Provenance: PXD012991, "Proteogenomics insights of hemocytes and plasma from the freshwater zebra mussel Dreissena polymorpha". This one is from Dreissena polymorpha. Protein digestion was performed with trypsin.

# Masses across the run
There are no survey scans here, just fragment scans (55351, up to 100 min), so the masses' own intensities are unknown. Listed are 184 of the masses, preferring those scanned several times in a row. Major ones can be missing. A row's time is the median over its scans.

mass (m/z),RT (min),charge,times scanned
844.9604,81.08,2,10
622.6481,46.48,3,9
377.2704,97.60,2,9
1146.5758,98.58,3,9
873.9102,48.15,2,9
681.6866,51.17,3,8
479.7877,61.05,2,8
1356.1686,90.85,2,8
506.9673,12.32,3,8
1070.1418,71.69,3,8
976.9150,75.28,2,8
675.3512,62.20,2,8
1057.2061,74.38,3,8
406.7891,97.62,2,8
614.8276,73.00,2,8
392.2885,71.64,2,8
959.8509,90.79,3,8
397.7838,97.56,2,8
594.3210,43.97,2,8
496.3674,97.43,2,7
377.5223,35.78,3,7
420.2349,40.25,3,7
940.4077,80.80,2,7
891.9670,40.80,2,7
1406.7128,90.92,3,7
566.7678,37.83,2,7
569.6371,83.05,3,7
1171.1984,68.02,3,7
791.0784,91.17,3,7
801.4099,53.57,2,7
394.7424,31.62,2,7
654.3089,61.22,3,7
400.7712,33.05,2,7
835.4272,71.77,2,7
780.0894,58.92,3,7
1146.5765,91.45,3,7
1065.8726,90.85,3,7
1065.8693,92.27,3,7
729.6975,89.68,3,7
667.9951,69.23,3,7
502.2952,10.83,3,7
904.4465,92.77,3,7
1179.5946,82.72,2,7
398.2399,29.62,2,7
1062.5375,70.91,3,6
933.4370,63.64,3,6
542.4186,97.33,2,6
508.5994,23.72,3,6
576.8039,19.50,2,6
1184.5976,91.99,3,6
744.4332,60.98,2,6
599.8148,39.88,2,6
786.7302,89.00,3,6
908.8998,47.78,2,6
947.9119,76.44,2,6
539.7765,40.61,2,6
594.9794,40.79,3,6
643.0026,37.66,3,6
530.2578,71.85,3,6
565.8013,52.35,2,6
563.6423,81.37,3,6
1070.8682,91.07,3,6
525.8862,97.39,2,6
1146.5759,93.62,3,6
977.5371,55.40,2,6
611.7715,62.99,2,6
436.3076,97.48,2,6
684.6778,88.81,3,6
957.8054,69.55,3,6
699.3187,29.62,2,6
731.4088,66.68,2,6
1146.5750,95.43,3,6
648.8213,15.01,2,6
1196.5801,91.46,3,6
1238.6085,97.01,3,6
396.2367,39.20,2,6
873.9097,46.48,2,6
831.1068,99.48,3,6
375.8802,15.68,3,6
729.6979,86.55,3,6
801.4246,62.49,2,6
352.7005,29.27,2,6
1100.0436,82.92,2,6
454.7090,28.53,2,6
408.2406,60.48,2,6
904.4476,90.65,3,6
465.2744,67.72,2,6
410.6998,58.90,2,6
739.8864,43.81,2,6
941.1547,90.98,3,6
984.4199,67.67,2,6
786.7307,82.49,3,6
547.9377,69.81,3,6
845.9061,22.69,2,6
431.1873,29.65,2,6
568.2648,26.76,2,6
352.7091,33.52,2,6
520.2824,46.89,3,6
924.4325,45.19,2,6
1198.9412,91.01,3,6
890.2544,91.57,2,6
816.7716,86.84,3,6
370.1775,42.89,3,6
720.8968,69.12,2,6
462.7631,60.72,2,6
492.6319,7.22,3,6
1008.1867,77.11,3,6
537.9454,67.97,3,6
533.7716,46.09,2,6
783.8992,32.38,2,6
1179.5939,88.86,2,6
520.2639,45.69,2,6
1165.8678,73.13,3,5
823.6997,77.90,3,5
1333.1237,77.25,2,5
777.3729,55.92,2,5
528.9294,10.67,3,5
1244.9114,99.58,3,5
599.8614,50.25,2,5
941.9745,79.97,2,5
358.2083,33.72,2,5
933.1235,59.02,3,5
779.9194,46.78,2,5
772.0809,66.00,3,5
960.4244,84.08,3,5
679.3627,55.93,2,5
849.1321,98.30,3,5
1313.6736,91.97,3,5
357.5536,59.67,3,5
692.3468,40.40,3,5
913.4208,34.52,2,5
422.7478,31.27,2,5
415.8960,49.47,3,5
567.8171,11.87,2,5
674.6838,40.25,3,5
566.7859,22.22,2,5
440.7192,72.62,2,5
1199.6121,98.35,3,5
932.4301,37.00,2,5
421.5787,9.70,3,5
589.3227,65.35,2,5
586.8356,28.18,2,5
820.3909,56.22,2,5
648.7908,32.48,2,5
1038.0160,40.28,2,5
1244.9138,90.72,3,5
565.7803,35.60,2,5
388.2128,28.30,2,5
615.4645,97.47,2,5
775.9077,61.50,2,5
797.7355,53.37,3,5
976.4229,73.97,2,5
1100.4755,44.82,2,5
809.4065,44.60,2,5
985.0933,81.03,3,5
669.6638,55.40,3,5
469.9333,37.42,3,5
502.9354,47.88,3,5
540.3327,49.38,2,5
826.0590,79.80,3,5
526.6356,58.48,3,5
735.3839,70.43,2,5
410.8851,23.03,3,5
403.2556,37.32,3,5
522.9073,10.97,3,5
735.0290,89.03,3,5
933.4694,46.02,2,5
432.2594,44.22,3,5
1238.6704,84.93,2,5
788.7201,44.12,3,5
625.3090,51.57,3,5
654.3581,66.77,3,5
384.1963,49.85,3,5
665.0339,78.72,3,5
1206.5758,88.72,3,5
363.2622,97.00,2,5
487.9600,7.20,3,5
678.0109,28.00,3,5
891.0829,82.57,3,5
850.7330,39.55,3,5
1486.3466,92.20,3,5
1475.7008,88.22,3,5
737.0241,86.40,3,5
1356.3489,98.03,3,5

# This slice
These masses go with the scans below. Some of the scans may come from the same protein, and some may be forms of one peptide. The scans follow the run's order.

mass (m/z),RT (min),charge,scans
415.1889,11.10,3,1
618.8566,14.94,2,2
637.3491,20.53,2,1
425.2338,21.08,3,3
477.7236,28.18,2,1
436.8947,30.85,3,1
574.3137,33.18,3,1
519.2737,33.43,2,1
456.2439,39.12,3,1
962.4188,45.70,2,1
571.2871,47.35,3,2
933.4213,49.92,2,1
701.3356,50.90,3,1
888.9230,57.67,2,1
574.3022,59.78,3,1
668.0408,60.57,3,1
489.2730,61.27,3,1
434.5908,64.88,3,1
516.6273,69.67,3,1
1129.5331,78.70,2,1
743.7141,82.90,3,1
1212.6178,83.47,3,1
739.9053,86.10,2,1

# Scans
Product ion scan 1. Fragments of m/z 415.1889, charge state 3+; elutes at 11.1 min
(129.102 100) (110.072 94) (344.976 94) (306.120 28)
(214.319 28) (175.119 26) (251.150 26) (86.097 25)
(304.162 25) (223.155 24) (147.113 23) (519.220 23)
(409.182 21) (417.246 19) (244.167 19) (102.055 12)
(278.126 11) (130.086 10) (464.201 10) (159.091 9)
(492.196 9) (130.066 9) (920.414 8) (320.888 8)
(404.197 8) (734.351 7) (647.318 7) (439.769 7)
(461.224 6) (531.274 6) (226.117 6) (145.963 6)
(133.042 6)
ID: EGHWSKDC(+57.02)PK
Probability correct: 0.99
Peak annotations:
  102.055 a(1)
  110.072 imm(H)
  129.102 y(1)-18
  130.086 y(1)-17
  133.042 imm(C(cam))
  147.113 y(1)
  159.091 imm(W)
  244.167 y(2)
  306.120 b(3)-18
  404.197 y(3)
  409.182 parent-18^3+
  492.196 b(4)-18
  519.220 y(4)
  647.318 y(5)
  734.351 y(6)

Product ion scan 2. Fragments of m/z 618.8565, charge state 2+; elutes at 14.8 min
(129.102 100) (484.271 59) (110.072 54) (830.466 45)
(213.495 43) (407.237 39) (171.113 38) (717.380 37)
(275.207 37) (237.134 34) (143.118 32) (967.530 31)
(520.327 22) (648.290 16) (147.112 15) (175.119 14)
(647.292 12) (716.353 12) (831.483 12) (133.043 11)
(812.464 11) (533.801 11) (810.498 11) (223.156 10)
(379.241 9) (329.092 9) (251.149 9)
ID: AVVHIVNNDKK
Probability correct: 0.99
Peak annotations:
  110.072 imm(H)
  129.102 y(1)-18
  143.118 a(2)
  147.112 y(1)
  171.113 b(2)
  223.156 HI-28 internal
  237.134 VH internal
  251.149 HI internal
  275.207 y(2)
  379.241 a(4)
  407.237 b(4)
  484.271 y(8)^2+
  520.327 b(5)
  533.801 y(9)^2+
  717.380 y(6)
  812.464 y(7)-18
  830.466 y(7)
  967.530 y(8)

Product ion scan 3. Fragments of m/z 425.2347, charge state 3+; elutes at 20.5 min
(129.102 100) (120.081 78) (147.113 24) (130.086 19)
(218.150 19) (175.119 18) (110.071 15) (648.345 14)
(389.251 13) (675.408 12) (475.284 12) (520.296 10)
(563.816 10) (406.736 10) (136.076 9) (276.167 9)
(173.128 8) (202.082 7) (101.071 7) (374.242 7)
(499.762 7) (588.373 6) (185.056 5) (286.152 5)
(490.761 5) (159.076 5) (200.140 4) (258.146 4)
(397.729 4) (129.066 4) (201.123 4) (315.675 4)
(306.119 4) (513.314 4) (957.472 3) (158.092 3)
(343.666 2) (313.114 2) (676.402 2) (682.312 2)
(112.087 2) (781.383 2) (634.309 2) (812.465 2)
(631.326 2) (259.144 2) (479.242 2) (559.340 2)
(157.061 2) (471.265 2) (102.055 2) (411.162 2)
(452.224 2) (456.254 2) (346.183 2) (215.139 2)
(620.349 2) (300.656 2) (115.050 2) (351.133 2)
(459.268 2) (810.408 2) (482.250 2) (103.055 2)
ID: FKGEHSLTGVAK
Probability correct: 0.99
Peak annotations:
  102.055 imm(E)
  110.071 imm(H)
  120.081 imm(F)
  129.102 y(1)-18
  130.086 y(1)-17
  147.113 y(1)
  158.092 b(3)-18^2+
  159.076 TG internal
  200.140 y(2)-18
  201.123 y(2)-17
  215.139 LT internal
  218.150 y(2)
  258.146 TGV internal
  259.144 b(2)-17
  276.167 b(2)
  343.666 b(6)^2+
  374.242 y(4)
  397.729 y(8)-18^2+
  406.736 y(8)^2+
  411.162 GEHS internal
  452.224 KGEH internal
  471.265 y(9)^2+
  475.284 y(5)
  479.242 b(9)^2+
  490.761 y(10)-18^2+
  499.762 y(10)^2+
  563.816 y(11)^2+
  588.373 y(6)
  675.408 y(7)
  812.465 y(8)
  957.472 b(9)

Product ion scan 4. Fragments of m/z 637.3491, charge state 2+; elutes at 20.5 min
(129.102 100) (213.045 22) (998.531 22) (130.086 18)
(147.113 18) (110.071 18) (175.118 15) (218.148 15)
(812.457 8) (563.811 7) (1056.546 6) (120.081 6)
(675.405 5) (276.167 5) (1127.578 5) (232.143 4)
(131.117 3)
The same neutral mass as scan 3, at another charge and at about the same time. The peaks in common include that scan's b(2), y(1), y(2), y(7), y(8) and y(11)^2+.
ID: FKGEHSLTGVAK
Probability correct: 0.99
Peak annotations:
  110.071 imm(H)
  120.081 imm(F)
  129.102 y(1)-18
  130.086 y(1)-17
  147.113 y(1)
  218.148 y(2)
  276.167 b(2)
  563.811 y(11)^2+
  675.405 y(7)
  812.457 y(8)
  998.531 y(10)
  1056.546 b(10)
  1127.578 b(11)

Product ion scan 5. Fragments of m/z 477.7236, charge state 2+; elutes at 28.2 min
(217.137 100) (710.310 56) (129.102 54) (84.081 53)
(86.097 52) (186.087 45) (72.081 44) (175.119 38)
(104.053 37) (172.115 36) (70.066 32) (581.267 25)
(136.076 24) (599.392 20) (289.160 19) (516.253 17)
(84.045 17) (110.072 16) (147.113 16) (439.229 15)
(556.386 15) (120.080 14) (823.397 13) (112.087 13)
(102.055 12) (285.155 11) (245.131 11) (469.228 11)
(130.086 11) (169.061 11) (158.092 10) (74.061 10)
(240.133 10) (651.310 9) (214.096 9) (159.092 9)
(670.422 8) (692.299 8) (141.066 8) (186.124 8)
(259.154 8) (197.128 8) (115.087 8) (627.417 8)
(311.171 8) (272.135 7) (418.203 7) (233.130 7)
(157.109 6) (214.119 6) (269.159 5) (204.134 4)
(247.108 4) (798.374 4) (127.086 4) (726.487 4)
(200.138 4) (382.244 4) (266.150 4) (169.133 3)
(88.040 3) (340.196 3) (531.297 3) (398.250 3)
ID: MIEYENR
Probability correct: 0.99
Peak annotations:
  84.045 imm(E-18)
  86.097 imm(L/I)
  102.055 imm(E)
  104.053 imm(M)
  112.087 imm(R-17)
  136.076 imm(Y)
  157.109 y(1)-18
  158.092 y(1)-17
  175.119 y(1)
  217.137 a(2)
  245.131 b(2)
  272.135 y(2)-17
  289.160 y(2)
  418.203 y(3)
  581.267 y(4)
  692.299 y(5)-18
  710.310 y(5)
  823.397 y(6)
Looks chimeric with: RFPDYTR, charge 2, m/z 477.75; its peaks: y(3) 439.229, b(4) 516.253, y(5) 651.310, y(6) 798.374

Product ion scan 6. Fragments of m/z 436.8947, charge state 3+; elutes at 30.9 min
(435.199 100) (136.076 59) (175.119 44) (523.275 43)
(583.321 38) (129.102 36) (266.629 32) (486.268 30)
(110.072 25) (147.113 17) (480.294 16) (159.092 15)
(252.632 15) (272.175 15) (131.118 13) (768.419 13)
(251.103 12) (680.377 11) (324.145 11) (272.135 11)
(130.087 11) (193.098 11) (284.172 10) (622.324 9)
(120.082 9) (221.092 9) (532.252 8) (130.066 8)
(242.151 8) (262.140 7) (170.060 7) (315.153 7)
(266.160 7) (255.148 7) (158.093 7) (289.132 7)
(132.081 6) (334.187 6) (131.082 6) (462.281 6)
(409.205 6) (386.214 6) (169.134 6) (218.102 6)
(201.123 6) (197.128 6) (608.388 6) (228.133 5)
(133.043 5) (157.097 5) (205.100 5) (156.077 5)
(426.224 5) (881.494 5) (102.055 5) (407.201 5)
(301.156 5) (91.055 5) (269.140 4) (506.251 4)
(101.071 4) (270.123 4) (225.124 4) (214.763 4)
ID: DRYPPPPPVDR
Probability correct: 0.99
Peak annotations:
  136.076 imm(Y)
  158.093 y(1)-17
  169.134 PV-28 internal
  175.119 y(1)
  197.128 PV internal
  218.102 b(3)^2+
  266.629 b(4)^2+
  272.135 b(2)
  315.153 b(5)^2+
  407.201 a(3)
  435.199 b(3)
  486.268 y(4)
  532.252 b(4)
  583.321 y(5)
  680.377 y(6)

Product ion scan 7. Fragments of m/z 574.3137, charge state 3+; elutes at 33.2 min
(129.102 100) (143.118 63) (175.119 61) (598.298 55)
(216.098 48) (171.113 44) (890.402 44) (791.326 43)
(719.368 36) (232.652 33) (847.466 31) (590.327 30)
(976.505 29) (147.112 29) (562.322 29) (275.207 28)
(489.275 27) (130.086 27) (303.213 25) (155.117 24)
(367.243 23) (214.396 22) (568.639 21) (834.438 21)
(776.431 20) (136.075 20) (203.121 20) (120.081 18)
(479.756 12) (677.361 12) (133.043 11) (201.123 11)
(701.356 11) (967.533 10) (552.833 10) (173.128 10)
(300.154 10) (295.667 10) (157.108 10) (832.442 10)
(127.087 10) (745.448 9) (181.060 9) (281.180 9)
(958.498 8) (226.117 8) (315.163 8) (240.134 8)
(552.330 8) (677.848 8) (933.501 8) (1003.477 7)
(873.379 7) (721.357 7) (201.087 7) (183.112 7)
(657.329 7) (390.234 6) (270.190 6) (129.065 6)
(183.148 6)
ID: RPLPPPPPRDPYYR
Probability correct: 0.90
Peak annotations:
  136.075 imm(Y)
  157.108 y(1)-18
  175.119 y(1)
  232.652 b(4)^2+
  281.180 b(5)^2+
  367.243 b(3)
  562.322 b(10)^2+
  568.639 parent-17^3+
  598.298 y(4)
  677.848 y(11)^2+

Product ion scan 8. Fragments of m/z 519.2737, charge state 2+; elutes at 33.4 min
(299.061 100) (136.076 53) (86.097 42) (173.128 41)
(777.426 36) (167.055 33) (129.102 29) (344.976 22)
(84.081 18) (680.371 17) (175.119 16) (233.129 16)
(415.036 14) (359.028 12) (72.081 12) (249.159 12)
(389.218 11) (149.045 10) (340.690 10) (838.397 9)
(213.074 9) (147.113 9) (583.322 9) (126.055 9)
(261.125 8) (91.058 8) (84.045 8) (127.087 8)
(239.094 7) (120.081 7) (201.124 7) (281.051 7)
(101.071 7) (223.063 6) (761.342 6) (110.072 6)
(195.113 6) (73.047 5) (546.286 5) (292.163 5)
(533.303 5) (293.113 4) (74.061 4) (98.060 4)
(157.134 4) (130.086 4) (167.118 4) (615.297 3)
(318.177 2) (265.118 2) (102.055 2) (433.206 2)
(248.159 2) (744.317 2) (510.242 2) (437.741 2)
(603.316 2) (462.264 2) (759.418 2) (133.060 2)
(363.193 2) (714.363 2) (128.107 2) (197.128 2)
Relative to scan 6, the neutral mass is about 271.13 Da lighter. Shared peaks include scan 6's y(1), y(5) and y(6). Shifted by that mass: that scan's b(4) to 261.125 (b(2) here).
ID: YPPPPPVDR
Probability correct: 0.99
Peak annotations:
  72.081 imm(V)
  136.076 imm(Y)
  175.119 y(1)
  233.129 a(2)
  261.125 b(2)
  292.163 y(5)^2+
  340.690 y(6)^2+
  389.218 y(3)
  437.741 y(8)^2+
  583.322 y(5)
  603.316 PPPPVD internal
  680.371 y(6)
  759.418 y(7)-18
  777.426 y(7)
Looks chimeric with: TVYELDGNK, charge 2, m/z 519.76; its peaks: y(1) 147.113, b(2) 201.124, y(3) 318.177, y(4) 433.206, y(5) 546.286, y(7) 838.397

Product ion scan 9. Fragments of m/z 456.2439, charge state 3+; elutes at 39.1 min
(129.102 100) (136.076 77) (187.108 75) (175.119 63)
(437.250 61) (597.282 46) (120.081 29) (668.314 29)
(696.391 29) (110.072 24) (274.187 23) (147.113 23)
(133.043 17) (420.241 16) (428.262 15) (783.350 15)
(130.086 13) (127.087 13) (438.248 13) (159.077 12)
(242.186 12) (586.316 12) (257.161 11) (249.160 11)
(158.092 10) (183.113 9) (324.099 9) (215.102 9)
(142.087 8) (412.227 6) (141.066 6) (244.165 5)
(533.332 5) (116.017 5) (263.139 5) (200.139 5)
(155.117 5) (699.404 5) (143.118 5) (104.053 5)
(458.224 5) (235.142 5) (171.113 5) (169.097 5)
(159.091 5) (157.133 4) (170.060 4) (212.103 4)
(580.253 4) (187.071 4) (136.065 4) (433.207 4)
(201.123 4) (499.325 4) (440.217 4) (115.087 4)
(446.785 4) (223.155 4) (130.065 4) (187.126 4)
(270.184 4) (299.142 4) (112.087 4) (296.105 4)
ID: IKLGTADAC(+57.02)YVR
Probability correct: 0.98
Peak annotations:
  112.087 imm(R-17)
  133.043 imm(C(cam))
  136.076 imm(Y)
  158.092 y(1)-17
  175.119 y(1)
  242.186 b(2)
  257.161 y(2)-17
  274.187 y(2)
  299.142 y(4)^2+
  437.250 y(3)
  580.253 y(4)-17
  597.282 y(4)
  668.314 y(5)
  699.404 b(7)
  783.350 y(6)

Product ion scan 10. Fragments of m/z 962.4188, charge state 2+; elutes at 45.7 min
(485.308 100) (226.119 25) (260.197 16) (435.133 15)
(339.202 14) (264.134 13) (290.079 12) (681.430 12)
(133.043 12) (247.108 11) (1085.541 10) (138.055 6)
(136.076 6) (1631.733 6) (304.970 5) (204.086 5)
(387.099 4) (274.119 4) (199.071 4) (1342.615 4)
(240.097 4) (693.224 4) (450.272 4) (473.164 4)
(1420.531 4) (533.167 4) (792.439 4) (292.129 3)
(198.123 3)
ID: QYC(+57.02)EEQC(+57.02)DEPVPQLK selected as M+1
Probability correct: 0.90
Peak annotations:
  133.043 imm(C(cam))
  136.076 imm(Y)
  198.123 PQ-28 internal
  226.119 PQ internal
  260.197 y(2)
  264.134 a(2)
  274.119 b(2)-18
  290.079 C(+57.02)E internal
  292.129 b(2)
  339.202 PQL internal
  435.133 b(3)-17
  485.308 y(4)
  533.167 EQC(+57.02)D internal
  681.430 y(6)
  693.224 b(5)-17
  1085.541 y(9)

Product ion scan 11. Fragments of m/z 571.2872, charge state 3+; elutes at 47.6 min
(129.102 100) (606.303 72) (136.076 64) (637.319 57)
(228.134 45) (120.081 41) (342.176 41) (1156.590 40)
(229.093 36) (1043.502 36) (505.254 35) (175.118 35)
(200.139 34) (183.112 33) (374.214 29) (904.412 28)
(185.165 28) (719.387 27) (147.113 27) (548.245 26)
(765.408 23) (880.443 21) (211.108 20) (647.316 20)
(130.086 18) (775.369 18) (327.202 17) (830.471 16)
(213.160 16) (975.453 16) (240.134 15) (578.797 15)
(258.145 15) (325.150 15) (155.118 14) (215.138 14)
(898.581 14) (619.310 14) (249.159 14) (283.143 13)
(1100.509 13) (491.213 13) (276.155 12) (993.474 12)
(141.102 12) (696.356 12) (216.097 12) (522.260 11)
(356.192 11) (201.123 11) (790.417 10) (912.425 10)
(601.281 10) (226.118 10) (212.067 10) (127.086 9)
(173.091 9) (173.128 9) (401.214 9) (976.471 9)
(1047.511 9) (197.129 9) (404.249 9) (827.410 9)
ID: EAVEHVQEALTMAQR
Probability correct: 0.98
Peak annotations:
  173.091 a(2)
  175.118 y(1)
  374.214 y(3)
  505.254 y(4)
  548.245 b(5)-18
  606.303 y(5)
  647.316 b(6)-18
  719.387 y(6)
  775.369 b(7)-18
  790.417 y(7)
  904.412 b(8)-18
  975.453 b(9)-18
  1047.511 y(9)

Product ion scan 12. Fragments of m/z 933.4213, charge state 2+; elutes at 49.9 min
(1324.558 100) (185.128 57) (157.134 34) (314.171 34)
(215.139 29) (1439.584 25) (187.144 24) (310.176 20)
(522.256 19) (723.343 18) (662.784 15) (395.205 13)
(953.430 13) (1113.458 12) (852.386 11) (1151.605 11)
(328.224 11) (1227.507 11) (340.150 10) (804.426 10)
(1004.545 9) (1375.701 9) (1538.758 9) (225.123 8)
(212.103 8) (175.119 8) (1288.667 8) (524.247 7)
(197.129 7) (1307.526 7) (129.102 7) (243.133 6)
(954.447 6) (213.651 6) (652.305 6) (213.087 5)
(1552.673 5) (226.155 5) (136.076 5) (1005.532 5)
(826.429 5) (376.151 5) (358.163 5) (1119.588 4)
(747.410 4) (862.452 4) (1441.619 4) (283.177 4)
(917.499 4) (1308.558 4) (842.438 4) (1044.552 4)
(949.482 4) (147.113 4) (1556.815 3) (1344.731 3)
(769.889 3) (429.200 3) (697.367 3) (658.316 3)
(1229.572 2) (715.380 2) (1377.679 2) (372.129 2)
ID: ALEIDPNC(+57.02)TEAQEGYR
Probability correct: 0.99
Peak annotations:
  136.076 imm(Y)
  157.134 a(2)
  175.119 y(1)
  185.128 b(2)
  212.103 PN internal
  213.087 DP internal
  215.139 LE-28 internal
  225.123 LE-18 internal
  243.133 LE internal
  314.171 b(3)
  340.150 EID-18 internal
  358.163 EID internal
  395.205 y(3)
  524.247 y(4)
  652.305 y(5)
  662.784 y(11)^2+
  723.343 y(6)
  852.386 y(7)
  953.430 y(8)
  1113.458 y(9)
  1227.507 y(10)
  1307.526 y(11)-17
  1324.558 y(11)
  1439.584 y(12)
  1552.673 y(13)

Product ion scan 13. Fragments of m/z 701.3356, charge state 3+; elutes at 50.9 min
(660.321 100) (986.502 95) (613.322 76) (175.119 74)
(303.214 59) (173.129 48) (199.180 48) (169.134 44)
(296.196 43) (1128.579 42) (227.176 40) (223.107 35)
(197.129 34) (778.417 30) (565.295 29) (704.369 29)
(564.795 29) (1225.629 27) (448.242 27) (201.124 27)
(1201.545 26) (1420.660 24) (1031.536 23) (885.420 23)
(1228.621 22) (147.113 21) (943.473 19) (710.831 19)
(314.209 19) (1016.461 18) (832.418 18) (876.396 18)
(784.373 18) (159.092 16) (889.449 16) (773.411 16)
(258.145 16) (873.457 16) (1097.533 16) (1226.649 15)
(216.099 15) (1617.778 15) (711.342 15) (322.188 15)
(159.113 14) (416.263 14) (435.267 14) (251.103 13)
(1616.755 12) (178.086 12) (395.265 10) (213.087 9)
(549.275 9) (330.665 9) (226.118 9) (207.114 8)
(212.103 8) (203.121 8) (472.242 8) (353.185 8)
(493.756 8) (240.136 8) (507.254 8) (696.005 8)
ID: YSFGGTFIN(+0.98)QPGQGGTADKR
Probability correct: 0.65
Other candidates: YSFGGTFINQPGQGGTADKR selected as M+1 - 0.15; YSFGGTFINQ(+0.98)PGQGGTADKR - 0.10
Deamidation and a 13C precursor both add about 1 Da.
Peak annotations, assuming the first:
  175.119 y(1)
  216.099 GGT internal
  223.107 a(2)
  251.103 b(2)
  303.214 y(2)
  493.756 y(10)^2+
  549.275 y(11)-17^2+
  704.369 y(7)
  889.449 y(9)
  986.502 y(10)
  1097.533 y(11)-17

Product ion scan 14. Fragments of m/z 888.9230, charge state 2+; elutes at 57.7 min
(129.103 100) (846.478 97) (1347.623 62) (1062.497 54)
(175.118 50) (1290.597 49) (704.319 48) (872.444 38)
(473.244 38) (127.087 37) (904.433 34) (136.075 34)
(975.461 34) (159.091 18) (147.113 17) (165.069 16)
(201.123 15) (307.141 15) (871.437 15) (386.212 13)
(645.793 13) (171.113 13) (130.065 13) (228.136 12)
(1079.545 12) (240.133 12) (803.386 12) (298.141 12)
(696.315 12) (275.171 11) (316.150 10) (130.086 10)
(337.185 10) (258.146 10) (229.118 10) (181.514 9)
ID: LDSLGPMSATVC(+57.02)APNSR selected as M+1
Probability correct: 0.99
Peak annotations:
  171.113 LG internal
  175.118 y(1)
  201.123 a(2)
  229.118 b(2)
  240.133 SLG-18 internal
  258.146 SLG internal
  298.141 b(3)-18
  316.150 b(3)
  473.244 y(4)
  645.793 y(12)^2+
  704.319 y(6)
  803.386 y(7)
  904.433 y(8)
  975.461 y(9)
  1062.497 y(10)
  1290.597 y(12)
  1347.623 y(13)

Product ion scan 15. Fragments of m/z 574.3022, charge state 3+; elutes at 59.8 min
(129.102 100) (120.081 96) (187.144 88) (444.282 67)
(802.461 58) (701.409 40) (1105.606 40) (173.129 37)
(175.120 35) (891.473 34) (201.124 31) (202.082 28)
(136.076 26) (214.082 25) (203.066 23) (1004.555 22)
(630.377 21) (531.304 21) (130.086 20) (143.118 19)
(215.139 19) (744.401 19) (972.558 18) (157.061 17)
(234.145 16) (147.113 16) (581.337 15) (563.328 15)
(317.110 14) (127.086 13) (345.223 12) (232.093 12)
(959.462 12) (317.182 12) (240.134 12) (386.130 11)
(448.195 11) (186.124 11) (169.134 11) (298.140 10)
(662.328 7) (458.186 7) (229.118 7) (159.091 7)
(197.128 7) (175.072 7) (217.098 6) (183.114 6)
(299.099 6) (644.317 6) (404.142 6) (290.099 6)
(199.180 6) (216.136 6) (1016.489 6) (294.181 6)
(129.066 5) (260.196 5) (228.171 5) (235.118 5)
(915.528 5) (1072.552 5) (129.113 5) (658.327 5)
ID: ISDSNVTLFYHPLSK
Probability correct: 0.99
Peak annotations:
  120.081 imm(F)
  129.102 y(1)-18
  130.086 y(1)-17
  136.076 imm(Y)
  147.113 y(1)
  173.129 a(2)
  183.114 b(2)-18
  201.124 b(2)
  216.136 y(2)-18
  234.145 y(2)
  290.099 SDS internal
  298.140 b(3)-18
  299.099 DSN-18 internal
  317.110 DSN internal
  404.142 SDSN internal
  444.282 y(4)
  448.195 FYH internal
  563.328 y(5)-18
  581.337 y(5)
  744.401 y(6)
  891.473 y(7)
  1004.555 y(8)
  1105.606 y(9)

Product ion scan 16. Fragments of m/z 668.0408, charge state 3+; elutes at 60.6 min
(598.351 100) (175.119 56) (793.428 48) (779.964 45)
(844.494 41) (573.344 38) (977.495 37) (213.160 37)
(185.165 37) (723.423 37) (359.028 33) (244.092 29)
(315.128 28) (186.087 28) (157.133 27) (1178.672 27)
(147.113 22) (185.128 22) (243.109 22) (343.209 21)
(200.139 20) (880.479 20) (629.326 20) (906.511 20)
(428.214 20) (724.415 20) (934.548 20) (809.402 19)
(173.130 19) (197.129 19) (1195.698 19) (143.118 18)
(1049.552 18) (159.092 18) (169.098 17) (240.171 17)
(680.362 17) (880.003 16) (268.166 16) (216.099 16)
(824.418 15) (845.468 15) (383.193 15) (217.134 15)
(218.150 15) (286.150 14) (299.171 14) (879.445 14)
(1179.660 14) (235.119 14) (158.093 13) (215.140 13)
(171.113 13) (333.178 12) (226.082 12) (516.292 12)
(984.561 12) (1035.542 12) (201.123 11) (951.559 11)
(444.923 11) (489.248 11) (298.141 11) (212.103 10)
ID: GANAELIHPFPLLREPAR selected as M+1
Probability correct: 0.90
Peak annotations:
  158.093 y(1)-17
  175.119 y(1)
  226.082 b(3)-17
  243.109 b(3)
  298.141 EPA internal
  315.128 NAE internal
  343.209 y(3)
  428.214 NAEL internal
  598.351 y(10)^2+
  723.423 y(12)^2+
  724.415 y(6)-17
  779.964 y(13)^2+
  844.494 y(14)^2+
  880.003 y(15)^2+
  934.548 y(8)-17
  1178.672 y(10)-17
  1195.698 y(10)

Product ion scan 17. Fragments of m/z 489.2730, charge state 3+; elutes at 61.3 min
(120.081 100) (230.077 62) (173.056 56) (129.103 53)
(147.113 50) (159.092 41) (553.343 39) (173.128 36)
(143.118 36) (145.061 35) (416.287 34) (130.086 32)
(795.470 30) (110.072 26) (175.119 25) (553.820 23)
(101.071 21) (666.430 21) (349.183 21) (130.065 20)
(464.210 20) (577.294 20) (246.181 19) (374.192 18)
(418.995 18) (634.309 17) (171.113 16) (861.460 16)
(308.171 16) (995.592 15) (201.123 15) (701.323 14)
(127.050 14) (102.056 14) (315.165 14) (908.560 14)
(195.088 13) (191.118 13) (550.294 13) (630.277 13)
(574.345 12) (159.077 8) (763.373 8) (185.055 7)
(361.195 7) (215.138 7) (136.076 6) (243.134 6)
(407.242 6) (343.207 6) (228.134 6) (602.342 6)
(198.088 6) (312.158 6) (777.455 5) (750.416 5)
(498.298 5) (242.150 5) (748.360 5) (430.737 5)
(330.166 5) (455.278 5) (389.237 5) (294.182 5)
ID: DGGLQSLELHGIVK
Probability correct: 0.99
Peak annotations:
  101.071 imm(Q)
  102.056 imm(E)
  110.072 imm(H)
  129.103 y(1)-18
  130.086 y(1)-17
  145.061 a(2)
  147.113 y(1)
  173.056 b(2)
  228.134 GGL internal
  230.077 b(3)
  246.181 y(2)
  308.171 LHG internal
  312.158 SLE-18 internal
  330.166 SLE internal
  389.237 y(7)-18^2+
  407.242 HGIV internal
  416.287 y(4)
  498.298 y(9)^2+
  553.343 y(5)
  666.430 y(6)
  777.455 y(7)-18
  795.470 y(7)
  908.560 y(8)
  995.592 y(9)

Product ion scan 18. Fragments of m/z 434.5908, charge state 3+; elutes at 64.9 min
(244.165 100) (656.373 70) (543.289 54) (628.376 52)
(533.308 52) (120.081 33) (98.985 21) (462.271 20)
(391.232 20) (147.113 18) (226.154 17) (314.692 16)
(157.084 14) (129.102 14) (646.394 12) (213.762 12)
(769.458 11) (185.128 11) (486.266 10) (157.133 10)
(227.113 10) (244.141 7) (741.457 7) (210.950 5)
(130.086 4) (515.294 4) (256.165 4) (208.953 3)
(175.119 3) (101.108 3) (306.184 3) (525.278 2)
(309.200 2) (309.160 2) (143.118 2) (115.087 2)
ID: SRIEGLLAAFPK
Probability correct: 0.99
Peak annotations:
  101.108 imm(K)
  120.081 imm(F)
  129.102 y(1)-18
  130.086 y(1)-17
  147.113 y(1)
  157.133 LA-28 internal
  185.128 LA internal
  226.154 y(2)-18
  227.113 b(2)-17
  244.141 b(2)
  244.165 y(2)
  256.165 LAA internal
  391.232 y(3)
  462.271 y(4)
  486.266 b(4)
  515.294 a(5)
  525.278 b(5)-18
  533.308 y(5)
  543.289 b(5)
  628.376 a(6)
  646.394 y(6)
  656.373 b(6)
  741.457 a(7)
  769.458 b(7)

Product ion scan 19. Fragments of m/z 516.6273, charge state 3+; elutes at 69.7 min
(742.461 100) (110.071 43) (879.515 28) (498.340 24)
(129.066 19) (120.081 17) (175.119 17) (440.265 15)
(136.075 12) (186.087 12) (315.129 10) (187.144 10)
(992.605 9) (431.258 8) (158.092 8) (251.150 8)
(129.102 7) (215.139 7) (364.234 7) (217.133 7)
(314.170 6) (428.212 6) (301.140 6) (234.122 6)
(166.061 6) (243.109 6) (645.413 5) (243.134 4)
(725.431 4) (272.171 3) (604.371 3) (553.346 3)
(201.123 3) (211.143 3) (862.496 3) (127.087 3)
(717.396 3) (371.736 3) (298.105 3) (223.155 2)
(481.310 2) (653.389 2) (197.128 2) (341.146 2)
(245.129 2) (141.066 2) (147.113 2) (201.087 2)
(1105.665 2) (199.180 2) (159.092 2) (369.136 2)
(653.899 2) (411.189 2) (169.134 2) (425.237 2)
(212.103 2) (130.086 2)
ID: GANAELIHPFPLLR
Probability correct: 0.99
Peak annotations:
  110.071 imm(H)
  120.081 imm(F)
  129.066 b(2)
  158.092 y(1)-17
  175.119 y(1)
  186.087 AN internal
  201.087 AE internal
  211.143 PL internal
  215.139 EL-28 internal
  217.133 PF-28 internal
  223.155 IH-28 internal
  243.109 b(3)
  243.134 EL internal
  245.129 PF internal
  251.150 IH internal
  314.170 AEL internal
  315.129 NAE internal
  364.234 LIH internal
  371.736 y(6)^2+
  428.212 NAEL internal
  440.265 y(7)^2+
  481.310 y(4)-17
  498.340 y(4)
  553.346 y(9)^2+
  645.413 y(5)
  653.389 y(11)^2+
  725.431 y(6)-17
  742.461 y(6)
  862.496 y(7)-17
  879.515 y(7)
  992.605 y(8)

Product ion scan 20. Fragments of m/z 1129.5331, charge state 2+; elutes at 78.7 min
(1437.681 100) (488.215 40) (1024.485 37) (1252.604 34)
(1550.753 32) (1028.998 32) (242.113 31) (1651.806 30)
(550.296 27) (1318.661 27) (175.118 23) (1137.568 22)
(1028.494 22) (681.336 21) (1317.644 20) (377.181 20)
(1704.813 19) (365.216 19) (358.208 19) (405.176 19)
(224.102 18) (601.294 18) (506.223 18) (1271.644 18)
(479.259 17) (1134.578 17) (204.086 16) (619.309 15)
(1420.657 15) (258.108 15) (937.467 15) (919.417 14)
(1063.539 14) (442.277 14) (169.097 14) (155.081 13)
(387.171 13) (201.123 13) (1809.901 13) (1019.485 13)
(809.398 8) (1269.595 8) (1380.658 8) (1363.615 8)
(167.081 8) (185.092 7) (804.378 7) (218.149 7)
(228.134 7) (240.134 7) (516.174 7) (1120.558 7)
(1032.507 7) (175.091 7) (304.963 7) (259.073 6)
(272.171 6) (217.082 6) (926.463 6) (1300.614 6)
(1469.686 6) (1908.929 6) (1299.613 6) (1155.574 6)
ID: AMPGSYTIGQDLSQQMANFAK
Probability correct: 0.99
Peak annotations:
  155.081 PG internal
  175.091 a(2)
  201.123 y(2)-17
  218.149 y(2)
  224.102 PGS-18 internal
  242.113 PGS internal
  365.216 y(3)
  405.176 PGSY internal
  479.259 y(4)
  506.223 PGSYT internal
  550.296 y(5)
  619.309 PGSYTI internal
  681.336 y(6)
  809.398 y(7)
  937.467 y(8)
  1019.485 y(19)-18^2+
  1024.485 y(9)
  1028.494 y(19)^2+
  1028.998 y(19)^2+ isotope
  1120.558 y(10)-17
  1137.568 y(10)
  1252.604 y(11)
  1363.615 y(12)-17
  1380.658 y(12)
  1420.657 y(13)-17
  1437.681 y(13)
  1550.753 y(14)
  1651.806 y(15)

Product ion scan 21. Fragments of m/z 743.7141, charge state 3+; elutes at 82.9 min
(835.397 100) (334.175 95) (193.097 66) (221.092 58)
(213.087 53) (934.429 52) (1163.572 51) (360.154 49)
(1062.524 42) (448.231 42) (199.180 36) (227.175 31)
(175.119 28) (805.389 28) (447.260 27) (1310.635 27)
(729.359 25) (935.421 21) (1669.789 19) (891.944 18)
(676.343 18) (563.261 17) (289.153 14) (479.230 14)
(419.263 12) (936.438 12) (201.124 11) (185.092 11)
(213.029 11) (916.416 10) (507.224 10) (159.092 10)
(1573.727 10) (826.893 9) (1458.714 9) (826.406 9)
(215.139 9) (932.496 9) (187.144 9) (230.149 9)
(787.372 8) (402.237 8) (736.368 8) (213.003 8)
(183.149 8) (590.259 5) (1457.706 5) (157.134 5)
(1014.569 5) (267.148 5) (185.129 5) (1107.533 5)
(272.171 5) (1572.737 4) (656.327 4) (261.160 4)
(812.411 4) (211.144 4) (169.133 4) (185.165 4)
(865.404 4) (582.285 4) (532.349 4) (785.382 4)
ID: GYILIPDFFTKEELDLC(+57.02)R
Probability correct: 0.99
Peak annotations:
  175.119 y(1)
  183.149 IP-28 internal
  185.092 PD-28 internal
  193.097 a(2)
  199.180 IL-28 internal
  211.144 IP internal
  213.087 PD internal
  221.092 b(2)
  227.175 IL internal
  230.149 TK internal
  334.175 b(3)
  360.154 PDF internal
  419.263 a(4)
  447.260 b(4)
  448.231 y(3)
  507.224 PDFF internal
  563.261 y(4)
  582.285 y(9)^2+
  676.343 y(5)
  729.359 y(11)^2+
  736.368 PDFFTK internal
  787.372 y(6)-18
  805.389 y(6)
  835.397 y(13)^2+
  891.944 y(14)^2+
  916.416 y(7)-18
  934.429 y(7)
  1062.524 y(8)
  1163.572 y(9)
  1310.635 y(10)
  1457.706 y(11)
  1572.737 y(12)
  1669.789 y(13)

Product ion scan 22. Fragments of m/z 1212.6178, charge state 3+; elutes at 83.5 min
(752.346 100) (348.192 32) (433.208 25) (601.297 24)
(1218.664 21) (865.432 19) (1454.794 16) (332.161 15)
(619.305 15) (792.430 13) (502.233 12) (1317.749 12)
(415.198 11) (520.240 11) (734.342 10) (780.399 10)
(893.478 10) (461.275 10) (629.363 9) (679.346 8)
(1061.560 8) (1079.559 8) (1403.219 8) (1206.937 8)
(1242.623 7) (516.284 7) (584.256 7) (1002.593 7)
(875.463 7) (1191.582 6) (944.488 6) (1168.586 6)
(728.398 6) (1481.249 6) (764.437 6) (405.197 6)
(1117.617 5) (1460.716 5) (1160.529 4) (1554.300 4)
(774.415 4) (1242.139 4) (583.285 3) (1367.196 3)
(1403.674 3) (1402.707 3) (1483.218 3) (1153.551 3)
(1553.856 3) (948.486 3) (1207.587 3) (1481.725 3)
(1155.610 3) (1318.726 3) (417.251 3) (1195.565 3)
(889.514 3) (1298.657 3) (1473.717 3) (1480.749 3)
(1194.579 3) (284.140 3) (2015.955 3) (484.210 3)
ID: EGENVFGVAHIFASFNDTFVHVTDLSGKETLVR
Probability correct: 0.90
Peak annotations:
  889.514 y(8)
  1002.593 y(9)
  1117.617 y(10)
  1153.551 b(11)
  1168.586 y(21)^2+
  1206.937 parent-17^3+
  1218.664 y(11)
  1242.139 y(22)^2+
  1298.657 y(23)^2+
  1317.749 y(12)
  1367.196 y(24)^2+
  1402.707 y(25)^2+
  1403.219 y(25)^2+ isotope
  1454.794 y(13)
  1480.749 y(27)^2+
  1481.249 y(27)^2+ isotope
  1553.856 y(14)
  1554.300 y(28)^2+

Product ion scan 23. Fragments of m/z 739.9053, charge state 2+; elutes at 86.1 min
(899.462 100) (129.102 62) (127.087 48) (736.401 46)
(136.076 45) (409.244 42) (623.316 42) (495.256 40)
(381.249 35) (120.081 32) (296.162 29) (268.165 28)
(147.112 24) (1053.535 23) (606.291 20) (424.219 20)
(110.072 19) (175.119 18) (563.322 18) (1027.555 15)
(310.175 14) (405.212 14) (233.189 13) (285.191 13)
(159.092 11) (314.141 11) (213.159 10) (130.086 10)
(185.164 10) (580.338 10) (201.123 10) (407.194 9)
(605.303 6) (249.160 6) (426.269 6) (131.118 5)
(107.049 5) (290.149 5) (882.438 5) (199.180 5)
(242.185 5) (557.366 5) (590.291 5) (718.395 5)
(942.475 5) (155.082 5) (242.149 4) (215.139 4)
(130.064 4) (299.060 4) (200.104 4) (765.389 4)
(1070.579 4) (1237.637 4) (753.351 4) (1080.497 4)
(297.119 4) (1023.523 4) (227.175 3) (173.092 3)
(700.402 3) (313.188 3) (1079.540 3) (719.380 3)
ID: no peptide assigned

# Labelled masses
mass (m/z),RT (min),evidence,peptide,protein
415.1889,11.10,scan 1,EGHWSKDC(+57.02)PK,Uncharacterized protein (A0A9D4LI39)
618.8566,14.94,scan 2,AVVHIVNNDKK,Coatomer subunit delta (A0A9D3YJ31)
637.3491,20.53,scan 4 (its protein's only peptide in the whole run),FKGEHSLTGVAK,Uncharacterized protein (A0A9D4KUN3) (rests on one peptide)
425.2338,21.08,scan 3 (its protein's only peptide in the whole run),FKGEHSLTGVAK,Uncharacterized protein (A0A9D4KUN3) (rests on one peptide)
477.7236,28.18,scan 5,MIEYENR,EF-hand domain-containing protein (A0A9D4LSB1)
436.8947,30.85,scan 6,DRYPPPPPVDR,Uncharacterized protein (A0A9D4LI39)
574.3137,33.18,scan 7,RPLPPPPPRDPYYR,Uncharacterized protein (A0A9D4LI39)
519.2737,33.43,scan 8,YPPPPPVDR,Uncharacterized protein (A0A9D4LI39)
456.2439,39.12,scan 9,IKLGTADAC(+57.02)YVR,Methyltransferase domain-containing protein (A0A9D4LBD6)
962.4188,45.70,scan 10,QYC(+57.02)EEQC(+57.02)DEPVPQLK selected as M+1,G protein-coupled receptor kinase (A0A9D4MVN8)
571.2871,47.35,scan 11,EAVEHVQEALTMAQR,G protein-coupled receptor kinase (A0A9D4MVN8)
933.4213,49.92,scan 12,ALEIDPNC(+57.02)TEAQEGYR,Stress-induced-phosphoprotein 1 (A0A9D4KSW9)
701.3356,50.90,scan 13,YSFGGTFIN(+0.98)QPGQGGTADKR (uncertain),Uncharacterized protein (A0A9D4MQM3)
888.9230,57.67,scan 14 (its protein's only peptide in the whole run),LDSLGPMSATVC(+57.02)APNSR selected as M+1,PH domain-containing protein (A0A9D4F268) (rests on one peptide)
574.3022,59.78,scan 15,ISDSNVTLFYHPLSK,Methyltransferase domain-containing protein (A0A9D4LBD6)
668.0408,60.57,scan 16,GANAELIHPFPLLREPAR selected as M+1,Methyltransferase domain-containing protein (A0A9D4LBD6)
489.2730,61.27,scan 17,DGGLQSLELHGIVK,Coatomer subunit delta (A0A9D3YJ31)
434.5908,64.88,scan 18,SRIEGLLAAFPK,Coatomer subunit delta (A0A9D3YJ31)
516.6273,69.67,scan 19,GANAELIHPFPLLR,Methyltransferase domain-containing protein (A0A9D4LBD6)
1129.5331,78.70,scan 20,AMPGSYTIGQDLSQQMANFAK,Methyltransferase domain-containing protein (A0A9D4LBD6)
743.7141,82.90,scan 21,GYILIPDFFTKEELDLC(+57.02)R,Phytanoyl-CoA dioxygenase (A0A9D4QY18)
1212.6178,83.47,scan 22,EGENVFGVAHIFASFNDTFVHVTDLSGKETLVR,40S ribosomal protein S14 (A0A9D4MAL8)
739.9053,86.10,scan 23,unknown,-

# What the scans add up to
- Scans 1, 6, 7 and 8: 4 peptides of Uncharacterized protein (DPMN_101644, A0A9D4LI39). These scans cover residues 114-123, 144-154 and 165-178 of its 215 residues.
- Scans 2, 17 and 18: 3 peptides of Coatomer subunit delta (DPMN_076445, A0A9D3YJ31). These scans cover residues 4-15, 272-285 and 296-306 of its 494 residues.
- Scans 9, 15, 16, 19 and 20: 5 peptides of Methyltransferase domain-containing protein (DPMN_097580, A0A9D4LBD6). These scans cover residues 173-187, 203-220, 282-302 and 318-329 of its 404 residues.
- Scans 10 and 11: 2 peptides of G protein-coupled receptor kinase (DPMN_008200, A0A9D4MVN8). These scans cover residues 6-20 and 63-77 of its 350 residues.